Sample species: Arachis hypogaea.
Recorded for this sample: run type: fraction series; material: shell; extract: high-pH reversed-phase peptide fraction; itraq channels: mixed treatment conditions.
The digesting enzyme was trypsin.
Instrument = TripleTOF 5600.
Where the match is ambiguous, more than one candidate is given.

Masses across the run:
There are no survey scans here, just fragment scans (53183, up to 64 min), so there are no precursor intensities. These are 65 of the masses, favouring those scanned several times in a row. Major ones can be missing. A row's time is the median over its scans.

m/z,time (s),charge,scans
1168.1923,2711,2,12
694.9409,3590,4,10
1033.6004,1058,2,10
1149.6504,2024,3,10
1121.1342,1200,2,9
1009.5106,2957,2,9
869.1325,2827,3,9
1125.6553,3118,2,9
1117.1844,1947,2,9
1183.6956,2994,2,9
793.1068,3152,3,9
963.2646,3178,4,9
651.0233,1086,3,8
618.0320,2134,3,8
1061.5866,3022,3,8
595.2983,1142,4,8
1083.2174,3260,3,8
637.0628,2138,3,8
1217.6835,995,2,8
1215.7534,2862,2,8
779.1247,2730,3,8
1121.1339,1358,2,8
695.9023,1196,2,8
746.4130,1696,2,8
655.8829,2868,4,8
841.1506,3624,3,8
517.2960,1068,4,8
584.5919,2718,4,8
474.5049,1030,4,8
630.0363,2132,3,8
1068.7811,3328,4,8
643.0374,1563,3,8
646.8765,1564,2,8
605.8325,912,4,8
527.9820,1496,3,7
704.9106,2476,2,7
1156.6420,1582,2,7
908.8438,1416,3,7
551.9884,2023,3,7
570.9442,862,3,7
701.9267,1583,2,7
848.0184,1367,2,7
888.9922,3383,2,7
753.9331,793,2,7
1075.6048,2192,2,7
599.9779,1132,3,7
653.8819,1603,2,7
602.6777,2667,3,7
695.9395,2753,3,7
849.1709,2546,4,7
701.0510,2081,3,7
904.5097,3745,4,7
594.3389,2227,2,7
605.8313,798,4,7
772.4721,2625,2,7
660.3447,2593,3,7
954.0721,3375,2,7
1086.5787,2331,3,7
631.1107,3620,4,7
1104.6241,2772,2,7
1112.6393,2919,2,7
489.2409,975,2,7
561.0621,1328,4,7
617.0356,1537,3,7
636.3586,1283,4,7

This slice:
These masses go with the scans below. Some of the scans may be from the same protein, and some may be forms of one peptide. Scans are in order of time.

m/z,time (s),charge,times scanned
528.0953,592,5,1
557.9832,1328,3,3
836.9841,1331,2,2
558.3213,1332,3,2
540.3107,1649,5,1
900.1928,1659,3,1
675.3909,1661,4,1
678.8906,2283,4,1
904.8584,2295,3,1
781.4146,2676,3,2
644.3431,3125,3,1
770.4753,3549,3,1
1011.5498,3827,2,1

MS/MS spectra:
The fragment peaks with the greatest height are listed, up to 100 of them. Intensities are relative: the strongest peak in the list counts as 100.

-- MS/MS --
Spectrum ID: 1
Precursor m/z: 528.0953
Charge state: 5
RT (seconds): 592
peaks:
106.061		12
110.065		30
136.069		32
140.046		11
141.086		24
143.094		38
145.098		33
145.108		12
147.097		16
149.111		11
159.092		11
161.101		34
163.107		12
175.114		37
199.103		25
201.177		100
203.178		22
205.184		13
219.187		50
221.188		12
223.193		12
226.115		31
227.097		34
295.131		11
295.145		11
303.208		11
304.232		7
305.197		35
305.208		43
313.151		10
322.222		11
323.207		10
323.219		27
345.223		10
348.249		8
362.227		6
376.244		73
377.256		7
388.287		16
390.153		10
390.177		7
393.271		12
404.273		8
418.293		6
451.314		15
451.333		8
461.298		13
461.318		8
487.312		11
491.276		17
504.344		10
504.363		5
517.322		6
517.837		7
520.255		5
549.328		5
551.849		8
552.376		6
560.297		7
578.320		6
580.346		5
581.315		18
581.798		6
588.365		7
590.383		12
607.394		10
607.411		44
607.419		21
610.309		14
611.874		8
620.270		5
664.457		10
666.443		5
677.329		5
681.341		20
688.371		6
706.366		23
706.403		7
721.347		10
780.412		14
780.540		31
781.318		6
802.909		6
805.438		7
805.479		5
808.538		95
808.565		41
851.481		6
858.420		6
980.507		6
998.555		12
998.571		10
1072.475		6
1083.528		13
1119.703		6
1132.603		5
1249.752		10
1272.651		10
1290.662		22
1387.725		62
Proposed sequence: [+304.2054]-AK[+304.2054]PQSEPEYFEDK[+304.2054]R - 0.99
Protein: Protein HEAT INTOLERANT 4-like (Ahy_B03g063484, A0A444ZXA3)
Fragment assignments: {"808.538": "b2", "376.244": "b1", "1387.725": "y8", "780.540": "a2", "1290.662": "y7", "607.419": "y2", "581.315": "y6++", "491.276": "y5-NH3++", "610.309": "y12+++", "998.555": "y5", "590.383": "y2-NH3", "313.151": "int(PQS)", "1249.752": "b6", "1272.651": "y7-H2O", "551.849": "b5-H2O++", "348.249": "a1", "851.481": "y4"}

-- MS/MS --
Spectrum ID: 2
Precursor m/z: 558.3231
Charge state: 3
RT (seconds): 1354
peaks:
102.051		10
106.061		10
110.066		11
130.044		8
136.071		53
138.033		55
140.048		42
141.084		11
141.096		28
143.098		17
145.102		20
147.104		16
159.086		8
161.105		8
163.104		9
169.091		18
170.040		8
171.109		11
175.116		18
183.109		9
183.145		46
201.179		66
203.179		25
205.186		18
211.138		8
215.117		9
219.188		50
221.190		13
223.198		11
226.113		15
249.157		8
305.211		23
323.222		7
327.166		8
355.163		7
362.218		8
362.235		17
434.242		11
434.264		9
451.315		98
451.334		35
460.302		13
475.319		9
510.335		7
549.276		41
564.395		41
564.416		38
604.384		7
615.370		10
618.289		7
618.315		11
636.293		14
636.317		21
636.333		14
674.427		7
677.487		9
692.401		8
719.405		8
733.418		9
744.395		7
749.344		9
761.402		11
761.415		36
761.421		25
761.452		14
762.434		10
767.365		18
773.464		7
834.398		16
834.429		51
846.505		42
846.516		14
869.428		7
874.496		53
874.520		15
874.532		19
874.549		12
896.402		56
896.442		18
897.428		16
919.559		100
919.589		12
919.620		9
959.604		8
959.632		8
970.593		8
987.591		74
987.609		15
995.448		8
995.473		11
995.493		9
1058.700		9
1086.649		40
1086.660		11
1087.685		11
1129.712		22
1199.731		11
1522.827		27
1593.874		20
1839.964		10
Proposed sequence: [+304.2054]-EDSMEVILK[+304.2054] as its M+1 isotope - 0.99
Protein: Dihydrolipoamide acetyltransferase component of pyruvate dehydrogenase complex (Ahy_B01g055632, A0A445AWR5)
Fragment assignments: {"451.315": "y1", "896.402": "b5", "564.395": "y2", "549.276": "b2", "636.317": "b3", "767.365": "b4", "618.315": "b3-H2O", "995.473": "b6", "434.264": "b1", "749.344": "b4-H2O", "677.487": "y3"}

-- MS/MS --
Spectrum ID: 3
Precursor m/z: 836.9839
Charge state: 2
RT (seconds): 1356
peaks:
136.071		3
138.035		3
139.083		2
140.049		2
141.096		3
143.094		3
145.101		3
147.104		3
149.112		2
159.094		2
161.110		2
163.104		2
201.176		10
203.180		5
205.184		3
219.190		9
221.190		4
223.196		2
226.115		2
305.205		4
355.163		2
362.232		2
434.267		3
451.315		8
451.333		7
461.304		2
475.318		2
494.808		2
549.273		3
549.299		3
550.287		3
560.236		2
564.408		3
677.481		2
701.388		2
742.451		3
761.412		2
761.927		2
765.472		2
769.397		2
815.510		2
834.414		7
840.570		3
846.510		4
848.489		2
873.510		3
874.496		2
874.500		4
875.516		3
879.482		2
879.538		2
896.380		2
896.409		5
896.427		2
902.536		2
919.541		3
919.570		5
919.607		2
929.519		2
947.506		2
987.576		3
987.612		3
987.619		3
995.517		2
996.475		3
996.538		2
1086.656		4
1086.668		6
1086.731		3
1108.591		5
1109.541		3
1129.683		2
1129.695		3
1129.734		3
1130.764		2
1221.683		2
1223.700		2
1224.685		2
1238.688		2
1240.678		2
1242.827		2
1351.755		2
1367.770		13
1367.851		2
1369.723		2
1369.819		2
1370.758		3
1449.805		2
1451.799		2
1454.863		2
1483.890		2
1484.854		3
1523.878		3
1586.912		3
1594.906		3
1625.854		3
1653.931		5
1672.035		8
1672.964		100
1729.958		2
Proposed sequence: [+304.2054]-EDSMEVILK[+304.2054] as its M+1 isotope - 0.55
Protein: Dihydrolipoamide acetyltransferase component of pyruvate dehydrogenase complex (Ahy_B01g055632, A0A445AWR5), if the peptide is right
Fragment assignments: {"451.315": "y1", "896.409": "b5", "564.408": "y2", "549.273": "b2", "1221.683": "y8-NH3", "1238.688": "y8", "677.481": "y3"}

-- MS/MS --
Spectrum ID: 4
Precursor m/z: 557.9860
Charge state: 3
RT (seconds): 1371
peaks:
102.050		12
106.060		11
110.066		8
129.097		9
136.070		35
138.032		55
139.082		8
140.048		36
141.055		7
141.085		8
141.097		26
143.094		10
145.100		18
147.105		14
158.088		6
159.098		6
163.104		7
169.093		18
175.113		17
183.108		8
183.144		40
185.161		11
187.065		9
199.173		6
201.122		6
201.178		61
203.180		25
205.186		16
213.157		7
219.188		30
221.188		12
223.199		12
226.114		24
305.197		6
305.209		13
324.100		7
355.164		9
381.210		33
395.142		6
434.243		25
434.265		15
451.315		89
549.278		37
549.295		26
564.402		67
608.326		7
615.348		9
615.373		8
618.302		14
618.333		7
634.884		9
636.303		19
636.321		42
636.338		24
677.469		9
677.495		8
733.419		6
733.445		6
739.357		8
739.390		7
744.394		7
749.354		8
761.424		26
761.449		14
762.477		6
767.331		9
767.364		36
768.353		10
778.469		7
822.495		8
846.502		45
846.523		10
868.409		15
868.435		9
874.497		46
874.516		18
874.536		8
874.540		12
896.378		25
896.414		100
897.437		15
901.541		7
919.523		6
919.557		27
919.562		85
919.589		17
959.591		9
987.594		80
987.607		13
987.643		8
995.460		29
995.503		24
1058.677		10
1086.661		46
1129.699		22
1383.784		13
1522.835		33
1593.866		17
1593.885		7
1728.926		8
Proposed sequence: [+304.2054]-EDSMEVILK[+304.2054] - 0.99
Protein: Dihydrolipoamide acetyltransferase component of pyruvate dehydrogenase complex (Ahy_B01g055632, A0A445AWR5)
Fragment assignments: {"896.414": "b5", "451.315": "y1", "564.402": "y2", "636.321": "b3", "549.278": "b2", "767.364": "b4", "995.460": "b6", "434.265": "b1", "868.409": "a5", "618.302": "b3-H2O", "749.354": "b4-H2O", "677.495": "y3", "608.326": "a3"}

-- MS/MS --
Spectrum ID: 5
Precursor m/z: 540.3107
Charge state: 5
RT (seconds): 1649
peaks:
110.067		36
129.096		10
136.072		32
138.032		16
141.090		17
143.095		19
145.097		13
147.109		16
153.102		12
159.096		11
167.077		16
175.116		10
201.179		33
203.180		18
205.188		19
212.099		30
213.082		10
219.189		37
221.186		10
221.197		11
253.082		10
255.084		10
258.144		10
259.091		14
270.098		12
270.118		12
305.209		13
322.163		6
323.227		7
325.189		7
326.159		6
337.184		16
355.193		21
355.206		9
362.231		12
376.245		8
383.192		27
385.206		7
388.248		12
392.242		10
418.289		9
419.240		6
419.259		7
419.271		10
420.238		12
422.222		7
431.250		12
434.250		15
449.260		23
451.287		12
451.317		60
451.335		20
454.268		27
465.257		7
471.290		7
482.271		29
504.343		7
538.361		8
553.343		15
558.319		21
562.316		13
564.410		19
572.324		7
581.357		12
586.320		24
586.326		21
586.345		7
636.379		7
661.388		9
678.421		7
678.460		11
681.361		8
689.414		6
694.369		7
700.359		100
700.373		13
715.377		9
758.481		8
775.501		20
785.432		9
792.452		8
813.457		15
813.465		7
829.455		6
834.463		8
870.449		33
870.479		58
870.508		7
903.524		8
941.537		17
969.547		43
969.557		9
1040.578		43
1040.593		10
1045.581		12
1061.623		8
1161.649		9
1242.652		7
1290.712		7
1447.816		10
Proposed sequence: [+304.2054]-GSHNIGVAMATPNGLVVPNIK[+304.2054] - 0.99
Protein: Dihydrolipoamide acetyltransferase component of pyruvate dehydrogenase complex (Ahy_B01g055632, A0A445AWR5)
Fragment assignments: {"451.317": "y1", "870.479": "b6", "969.547": "b7", "1040.578": "b8", "586.320": "b9++", "449.260": "b2", "558.319": "a3", "586.326": "b3", "775.501": "y4", "564.410": "y2", "813.457": "b5", "700.373": "b4", "362.231": "b1", "431.250": "b2-H2O", "388.248": "y4++", "758.481": "y4-NH3", "325.189": "int(PNI)", "1242.652": "b10"}

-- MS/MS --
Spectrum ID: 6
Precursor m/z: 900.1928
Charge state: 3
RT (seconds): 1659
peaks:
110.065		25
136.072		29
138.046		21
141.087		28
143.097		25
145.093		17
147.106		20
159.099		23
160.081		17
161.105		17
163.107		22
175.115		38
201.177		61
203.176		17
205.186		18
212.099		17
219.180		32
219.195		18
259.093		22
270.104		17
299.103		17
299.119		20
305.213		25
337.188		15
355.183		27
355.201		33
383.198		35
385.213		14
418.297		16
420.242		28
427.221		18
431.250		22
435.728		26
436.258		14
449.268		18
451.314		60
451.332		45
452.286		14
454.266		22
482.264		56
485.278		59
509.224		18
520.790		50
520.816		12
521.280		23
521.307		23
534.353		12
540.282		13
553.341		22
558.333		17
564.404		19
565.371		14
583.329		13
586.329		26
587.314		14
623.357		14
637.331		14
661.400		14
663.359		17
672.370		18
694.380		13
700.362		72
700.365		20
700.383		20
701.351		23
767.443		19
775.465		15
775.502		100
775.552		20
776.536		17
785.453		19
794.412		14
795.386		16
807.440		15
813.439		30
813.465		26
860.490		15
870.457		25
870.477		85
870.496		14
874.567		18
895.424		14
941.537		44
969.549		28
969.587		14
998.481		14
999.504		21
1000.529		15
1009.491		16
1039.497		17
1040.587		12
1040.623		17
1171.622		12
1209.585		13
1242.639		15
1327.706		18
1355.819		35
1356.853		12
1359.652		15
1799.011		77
Compared with scan 5, this peptide measures about 1.04 Da heavier. The peaks in common include that scan's b5, b6, b7, b8, b10, y1, y2 and y4.
Proposed sequence: [+304.2054]-GSHNIGVAMATPN[+0.9840]GLVVPNIK[+304.2054] - 0.90
Protein: Dihydrolipoamide acetyltransferase component of pyruvate dehydrogenase complex (Ahy_B01g055632, A0A445AWR5)
Fragment assignments: {"775.502": "y4", "870.477": "b6", "451.314": "y1", "485.278": "b7++", "482.264": "int(PN[+0.9840]GLV)", "520.790": "b8++", "1355.819": "y10", "813.439": "b5", "969.549": "b7", "586.329": "b3", "305.213": "intact tag", "431.250": "b2-H2O", "700.365": "b4", "564.404": "y2", "427.221": "b6-NH3++", "874.567": "y5", "449.268": "b2", "558.333": "a3", "663.359": "b11-H2O++", "1242.639": "b10", "1040.587": "b8", "1171.622": "b9"}

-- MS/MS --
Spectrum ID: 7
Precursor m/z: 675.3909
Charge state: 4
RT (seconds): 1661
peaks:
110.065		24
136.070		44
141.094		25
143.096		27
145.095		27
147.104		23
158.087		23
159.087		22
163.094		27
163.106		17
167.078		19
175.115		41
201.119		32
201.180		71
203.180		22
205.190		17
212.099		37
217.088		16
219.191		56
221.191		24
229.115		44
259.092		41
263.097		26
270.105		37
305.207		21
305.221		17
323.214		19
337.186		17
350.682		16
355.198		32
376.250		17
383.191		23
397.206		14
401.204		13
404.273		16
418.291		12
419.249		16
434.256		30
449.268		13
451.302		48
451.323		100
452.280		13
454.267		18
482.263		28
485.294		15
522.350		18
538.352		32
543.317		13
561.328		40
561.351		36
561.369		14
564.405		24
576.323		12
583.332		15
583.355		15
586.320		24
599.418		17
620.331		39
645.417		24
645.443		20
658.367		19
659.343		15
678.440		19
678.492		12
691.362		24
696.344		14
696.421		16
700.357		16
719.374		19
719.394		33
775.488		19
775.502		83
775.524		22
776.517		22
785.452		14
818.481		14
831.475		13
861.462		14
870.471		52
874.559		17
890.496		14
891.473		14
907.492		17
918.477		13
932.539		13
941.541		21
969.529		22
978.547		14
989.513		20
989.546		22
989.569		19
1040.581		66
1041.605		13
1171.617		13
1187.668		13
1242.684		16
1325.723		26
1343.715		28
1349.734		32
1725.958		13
Same neutral mass as scan 6, in a different charge state and at about the same time. Recurring here: that scan's b6, b7, b8, b9, y1, y2, y4 and y5.
Proposed sequence: [+304.2054]-GSHNIGVAMATPN[+0.9840]GLVVPNIK[+304.2054] - 0.75; else [+304.2054]-GSHNIGVAMATPNGLVVPNIK[+304.2054] as its M+1 isotope - 0.10
The 1 Da shift has two readings: isotope or deamidation.
Protein: Dihydrolipoamide acetyltransferase component of pyruvate dehydrogenase complex (Ahy_B01g055632, A0A445AWR5)
Fragment assignments (best match): {"451.323": "y1", "775.502": "y4", "1040.581": "b8", "870.471": "b6", "482.263": "int(PN[+0.9840]GLV)", "1343.715": "b11", "564.405": "y2", "586.320": "b3", "383.191": "int(PN[+0.9840]GL)", "969.529": "b7", "941.541": "a7", "678.440": "y3", "874.559": "y5", "350.682": "b4++", "700.357": "b4", "1171.617": "b9", "449.268": "b2"}

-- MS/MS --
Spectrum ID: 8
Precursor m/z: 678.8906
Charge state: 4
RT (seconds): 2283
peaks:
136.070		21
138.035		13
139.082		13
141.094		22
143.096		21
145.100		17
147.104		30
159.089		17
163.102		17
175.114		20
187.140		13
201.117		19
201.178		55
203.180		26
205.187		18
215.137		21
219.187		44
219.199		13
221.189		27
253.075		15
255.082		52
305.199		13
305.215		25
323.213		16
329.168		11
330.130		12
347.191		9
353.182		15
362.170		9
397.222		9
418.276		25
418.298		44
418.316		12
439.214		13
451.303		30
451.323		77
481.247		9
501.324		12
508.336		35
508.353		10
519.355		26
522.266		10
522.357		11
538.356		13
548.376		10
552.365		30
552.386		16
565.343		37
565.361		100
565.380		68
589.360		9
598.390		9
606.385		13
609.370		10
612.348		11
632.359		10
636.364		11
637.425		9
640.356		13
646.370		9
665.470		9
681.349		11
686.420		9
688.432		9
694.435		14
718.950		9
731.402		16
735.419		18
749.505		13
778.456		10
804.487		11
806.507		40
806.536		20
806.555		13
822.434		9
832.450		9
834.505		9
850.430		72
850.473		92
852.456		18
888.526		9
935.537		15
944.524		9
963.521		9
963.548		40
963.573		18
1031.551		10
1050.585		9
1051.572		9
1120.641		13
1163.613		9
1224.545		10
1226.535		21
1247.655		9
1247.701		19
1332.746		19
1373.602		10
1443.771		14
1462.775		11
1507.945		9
Proposed sequence: [+304.2054]-LTSEDISGGTITLSNIGAIGGK[+304.2054] - 0.90
Protein: Dihydrolipoamide acetyltransferase component of pyruvate dehydrogenase complex (Ahy_B01g055632, A0A445AWR5)
Fragment assignments: {"565.361": "y3", "451.323": "y1", "850.430": "b5", "418.298": "b1", "806.507": "y6", "508.336": "y2", "305.215": "intact tag", "735.419": "b4", "935.537": "a6", "1120.641": "y9", "606.385": "b3", "501.324": "b2-H2O", "963.521": "b6", "1247.655": "b10-H2O", "832.450": "b5-H2O"}

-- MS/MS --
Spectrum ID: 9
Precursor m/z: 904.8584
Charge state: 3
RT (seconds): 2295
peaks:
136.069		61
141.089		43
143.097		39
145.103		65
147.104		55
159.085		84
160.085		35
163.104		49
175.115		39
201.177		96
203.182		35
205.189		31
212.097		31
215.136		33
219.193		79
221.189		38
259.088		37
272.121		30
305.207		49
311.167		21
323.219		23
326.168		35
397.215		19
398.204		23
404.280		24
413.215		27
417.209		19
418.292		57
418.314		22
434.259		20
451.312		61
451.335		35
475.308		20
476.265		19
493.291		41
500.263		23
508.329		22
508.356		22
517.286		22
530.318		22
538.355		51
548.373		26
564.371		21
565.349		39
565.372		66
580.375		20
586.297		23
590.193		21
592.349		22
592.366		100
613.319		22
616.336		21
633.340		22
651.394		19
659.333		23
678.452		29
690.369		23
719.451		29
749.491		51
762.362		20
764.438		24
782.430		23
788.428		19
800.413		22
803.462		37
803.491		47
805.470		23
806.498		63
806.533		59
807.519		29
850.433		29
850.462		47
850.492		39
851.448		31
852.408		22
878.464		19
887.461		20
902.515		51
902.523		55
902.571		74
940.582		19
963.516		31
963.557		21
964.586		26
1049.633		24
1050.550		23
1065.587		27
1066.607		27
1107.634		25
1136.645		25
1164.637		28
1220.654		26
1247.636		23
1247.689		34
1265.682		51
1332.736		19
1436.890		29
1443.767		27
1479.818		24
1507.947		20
Same neutral mass as scan 8, at another charge and at about the same time. The peaks in common include scan 8's b1, b5, b6, y1, y2, y3 and y6.
Proposed sequence: [+304.2054]-LTSEDISGGTITLSNIGAIGGK[+304.2054] - 0.90
Protein: Dihydrolipoamide acetyltransferase component of pyruvate dehydrogenase complex (Ahy_B01g055632, A0A445AWR5)
Fragment assignments: {"902.571": "y7-NH3", "565.372": "y3", "806.498": "y6", "451.312": "y1", "418.292": "b1", "749.491": "y5", "305.207": "intact tag", "803.491": "y14++", "963.516": "b6", "850.433": "b5", "678.452": "y4", "1050.550": "b7", "1247.636": "b10-H2O", "508.329": "y2"}

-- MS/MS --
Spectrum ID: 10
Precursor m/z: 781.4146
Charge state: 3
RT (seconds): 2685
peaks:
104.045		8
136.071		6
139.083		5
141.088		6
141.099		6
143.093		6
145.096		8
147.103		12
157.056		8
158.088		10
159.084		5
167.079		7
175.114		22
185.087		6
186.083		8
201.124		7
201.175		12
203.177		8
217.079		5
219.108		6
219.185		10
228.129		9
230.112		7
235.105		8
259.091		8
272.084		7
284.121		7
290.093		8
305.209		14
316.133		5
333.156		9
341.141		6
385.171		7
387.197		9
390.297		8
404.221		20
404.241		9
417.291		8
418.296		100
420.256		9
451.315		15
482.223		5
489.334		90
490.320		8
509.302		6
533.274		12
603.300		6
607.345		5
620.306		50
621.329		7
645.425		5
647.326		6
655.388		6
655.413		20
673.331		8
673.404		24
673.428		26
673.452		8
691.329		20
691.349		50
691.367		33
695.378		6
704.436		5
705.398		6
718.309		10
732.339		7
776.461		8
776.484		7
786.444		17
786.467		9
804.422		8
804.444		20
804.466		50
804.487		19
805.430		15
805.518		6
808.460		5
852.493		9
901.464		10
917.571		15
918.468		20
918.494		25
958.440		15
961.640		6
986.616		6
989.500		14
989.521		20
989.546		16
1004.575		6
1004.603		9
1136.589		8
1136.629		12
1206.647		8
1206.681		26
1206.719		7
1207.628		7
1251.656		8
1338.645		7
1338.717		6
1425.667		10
Proposed sequence: [+304.2054]-IAPSMLSSDFANLASETQR - 0.99
Protein: Ribulose-phosphate 3-epimerase (Ahy_A10g047817, A0A445B3J5)
Fragment assignments: {"418.296": "b1", "489.334": "b2", "620.306": "y5", "804.466": "b5", "673.428": "b4", "404.221": "y3", "691.329": "y6", "655.413": "b4-H2O", "918.468": "y8", "786.444": "b5-H2O", "989.500": "y9", "533.274": "y4", "1425.667": "y13", "387.197": "y3-NH3", "333.156": "int(FAN)", "804.422": "y7", "1206.647": "b9", "673.331": "y6-H2O", "390.297": "a1", "1136.589": "y10", "1338.645": "y12", "1004.575": "b7", "645.425": "a4", "316.133": "int(PSM)"}

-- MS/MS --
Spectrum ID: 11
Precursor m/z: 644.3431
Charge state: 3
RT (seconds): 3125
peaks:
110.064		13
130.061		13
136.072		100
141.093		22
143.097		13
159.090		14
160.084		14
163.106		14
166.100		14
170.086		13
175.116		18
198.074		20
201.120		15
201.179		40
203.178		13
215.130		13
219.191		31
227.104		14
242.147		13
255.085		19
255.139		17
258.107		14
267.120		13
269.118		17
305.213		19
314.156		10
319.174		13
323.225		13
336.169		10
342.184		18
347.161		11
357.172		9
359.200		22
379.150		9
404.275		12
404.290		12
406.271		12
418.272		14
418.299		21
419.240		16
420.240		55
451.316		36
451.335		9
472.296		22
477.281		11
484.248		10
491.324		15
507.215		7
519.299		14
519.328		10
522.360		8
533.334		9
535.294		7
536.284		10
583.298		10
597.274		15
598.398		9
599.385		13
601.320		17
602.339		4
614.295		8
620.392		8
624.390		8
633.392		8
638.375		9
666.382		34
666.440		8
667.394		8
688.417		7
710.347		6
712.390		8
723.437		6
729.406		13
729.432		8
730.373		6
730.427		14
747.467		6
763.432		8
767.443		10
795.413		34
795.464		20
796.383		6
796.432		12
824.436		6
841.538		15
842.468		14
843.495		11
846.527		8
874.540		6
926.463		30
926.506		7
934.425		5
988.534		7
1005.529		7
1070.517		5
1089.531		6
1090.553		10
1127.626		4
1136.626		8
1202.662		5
Proposed sequence: [+304.2054]-DVFEMYLQEISPR - 0.99
Protein: PPPDE domain-containing protein (Ahy_A08g037810, A0A445BRY7)
Fragment assignments: {"420.240": "b1", "666.382": "b3", "795.413": "b4", "926.463": "b5", "472.296": "y4", "359.200": "y3", "305.213": "intact tag", "175.116": "y1", "342.184": "y3-NH3", "601.320": "y5", "255.139": "y2-NH3", "519.299": "b2", "842.468": "y7", "638.375": "a3", "1005.529": "y8", "1089.531": "b6"}

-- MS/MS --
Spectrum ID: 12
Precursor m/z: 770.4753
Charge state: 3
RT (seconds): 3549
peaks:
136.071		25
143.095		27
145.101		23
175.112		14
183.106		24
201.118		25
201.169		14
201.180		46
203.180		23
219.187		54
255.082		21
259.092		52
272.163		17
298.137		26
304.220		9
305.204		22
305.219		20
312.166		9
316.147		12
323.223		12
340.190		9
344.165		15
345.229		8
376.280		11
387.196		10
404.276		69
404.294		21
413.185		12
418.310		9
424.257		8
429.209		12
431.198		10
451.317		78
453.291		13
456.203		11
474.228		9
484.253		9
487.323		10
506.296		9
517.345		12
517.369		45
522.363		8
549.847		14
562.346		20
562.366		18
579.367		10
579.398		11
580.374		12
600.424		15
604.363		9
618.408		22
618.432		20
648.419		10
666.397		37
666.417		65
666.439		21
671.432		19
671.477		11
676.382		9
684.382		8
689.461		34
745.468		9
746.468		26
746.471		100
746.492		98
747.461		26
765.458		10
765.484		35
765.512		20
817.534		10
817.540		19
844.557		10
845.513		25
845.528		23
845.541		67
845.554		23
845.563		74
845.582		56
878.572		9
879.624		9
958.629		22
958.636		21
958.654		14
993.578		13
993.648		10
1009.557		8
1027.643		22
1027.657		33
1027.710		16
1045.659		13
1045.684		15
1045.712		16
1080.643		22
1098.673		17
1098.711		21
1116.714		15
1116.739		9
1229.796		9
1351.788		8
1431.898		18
Proposed sequence: [+304.2054]-VITAGVLSAISDIVSQK[+304.2054] - 0.99
Protein: Peroxisomal membrane protein (Ahy_A04g021196, A0A445DJV6)
Fragment assignments: {"746.471": "b5", "451.317": "y1", "404.276": "b1", "845.541": "b6", "666.417": "y3", "517.369": "b2", "765.484": "y4", "689.461": "b4", "747.461": "y4-H2O", "958.629": "b7", "618.408": "b3", "1027.643": "b8-H2O", "562.346": "y2-NH3", "671.432": "b4-H2O", "272.163": "int(LSA)", "1098.673": "b9-H2O", "1116.714": "b9", "993.578": "y6", "1045.659": "b8", "376.280": "a1", "579.367": "y2", "1229.796": "b10", "676.382": "y10++", "878.572": "y5", "1351.788": "y10"}

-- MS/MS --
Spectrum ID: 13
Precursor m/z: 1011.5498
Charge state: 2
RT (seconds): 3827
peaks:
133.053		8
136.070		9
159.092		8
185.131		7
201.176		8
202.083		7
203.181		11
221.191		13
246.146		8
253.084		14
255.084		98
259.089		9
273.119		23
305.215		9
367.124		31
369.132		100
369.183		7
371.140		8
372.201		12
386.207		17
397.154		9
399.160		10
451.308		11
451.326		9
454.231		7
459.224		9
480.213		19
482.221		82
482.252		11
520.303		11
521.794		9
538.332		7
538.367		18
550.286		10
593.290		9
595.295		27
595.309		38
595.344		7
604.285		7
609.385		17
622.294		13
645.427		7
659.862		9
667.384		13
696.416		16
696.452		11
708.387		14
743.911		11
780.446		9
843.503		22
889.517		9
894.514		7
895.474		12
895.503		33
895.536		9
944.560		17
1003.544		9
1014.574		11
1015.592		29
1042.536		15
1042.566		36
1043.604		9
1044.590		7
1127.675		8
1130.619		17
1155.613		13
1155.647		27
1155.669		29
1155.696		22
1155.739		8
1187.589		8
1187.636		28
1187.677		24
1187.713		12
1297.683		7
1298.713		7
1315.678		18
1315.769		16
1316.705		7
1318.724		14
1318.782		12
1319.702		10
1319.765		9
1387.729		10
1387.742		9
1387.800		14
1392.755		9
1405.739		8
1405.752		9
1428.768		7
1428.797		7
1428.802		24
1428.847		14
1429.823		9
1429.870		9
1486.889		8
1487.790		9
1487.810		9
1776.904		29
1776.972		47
Proposed sequence: [+304.2054]-GTGFLDFIYSVSNALN - 0.90
Protein: Rieske domain-containing protein (Ahy_B05g078821, A0A444Z865)
Fragment assignments: {"1042.566": "b7", "1776.904": "b14", "1155.647": "b8", "1318.724": "b9", "667.384": "b4", "895.474": "b6", "520.303": "b3", "1387.729": "b10-H2O", "780.446": "b5", "305.215": "intact tag", "246.146": "y2", "1405.739": "b10"}

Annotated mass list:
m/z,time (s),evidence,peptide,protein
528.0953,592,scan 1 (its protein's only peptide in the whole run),[+304.2054]-AK[+304.2054]PQSEPEYFEDK[+304.2054]R,Protein HEAT INTOLERANT 4-like (A0A444ZXA3) (rests on one peptide)
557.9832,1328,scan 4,[+304.2054]-EDSMEVILK[+304.2054],Dihydrolipoamide acetyltransferase component of pyruvate dehydrogenase complex (A0A445AWR5)
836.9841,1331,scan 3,[+304.2054]-EDSMEVILK[+304.2054] as its M+1 isotope (uncertain),"Dihydrolipoamide acetyltransferase component of pyruvate dehydrogenase complex (A0A445AWR5), if the peptide is right"
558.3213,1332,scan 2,[+304.2054]-EDSMEVILK[+304.2054] as its M+1 isotope,Dihydrolipoamide acetyltransferase component of pyruvate dehydrogenase complex (A0A445AWR5)
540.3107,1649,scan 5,[+304.2054]-GSHNIGVAMATPNGLVVPNIK[+304.2054],Dihydrolipoamide acetyltransferase component of pyruvate dehydrogenase complex (A0A445AWR5)
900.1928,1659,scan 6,[+304.2054]-GSHNIGVAMATPN[+0.9840]GLVVPNIK[+304.2054],Dihydrolipoamide acetyltransferase component of pyruvate dehydrogenase complex (A0A445AWR5)
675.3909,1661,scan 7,[+304.2054]-GSHNIGVAMATPN[+0.9840]GLVVPNIK[+304.2054] (uncertain),Dihydrolipoamide acetyltransferase component of pyruvate dehydrogenase complex (A0A445AWR5)
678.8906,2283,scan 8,[+304.2054]-LTSEDISGGTITLSNIGAIGGK[+304.2054],Dihydrolipoamide acetyltransferase component of pyruvate dehydrogenase complex (A0A445AWR5)
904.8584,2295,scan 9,[+304.2054]-LTSEDISGGTITLSNIGAIGGK[+304.2054],Dihydrolipoamide acetyltransferase component of pyruvate dehydrogenase complex (A0A445AWR5)
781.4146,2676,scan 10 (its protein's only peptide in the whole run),[+304.2054]-IAPSMLSSDFANLASETQR,Ribulose-phosphate 3-epimerase (A0A445B3J5) (rests on one peptide)
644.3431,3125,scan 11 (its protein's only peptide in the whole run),[+304.2054]-DVFEMYLQEISPR,PPPDE domain-containing protein (A0A445BRY7) (rests on one peptide)
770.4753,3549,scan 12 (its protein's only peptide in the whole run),[+304.2054]-VITAGVLSAISDIVSQK[+304.2054],Peroxisomal membrane protein (A0A445DJV6) (rests on one peptide)
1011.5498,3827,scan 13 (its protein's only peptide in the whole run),[+304.2054]-GTGFLDFIYSVSNALN,Rieske domain-containing protein (A0A444Z865) (rests on one peptide)

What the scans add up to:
- Scans 2, 4, 5, 6, 7, 8 and 9: 3 peptides of Dihydrolipoamide acetyltransferase component of pyruvate dehydrogenase complex (Ahy_B01g055632, A0A445AWR5). These scans cover residues 370-399 and 425-446 of its 521 residues. Scan 3 may belong here too.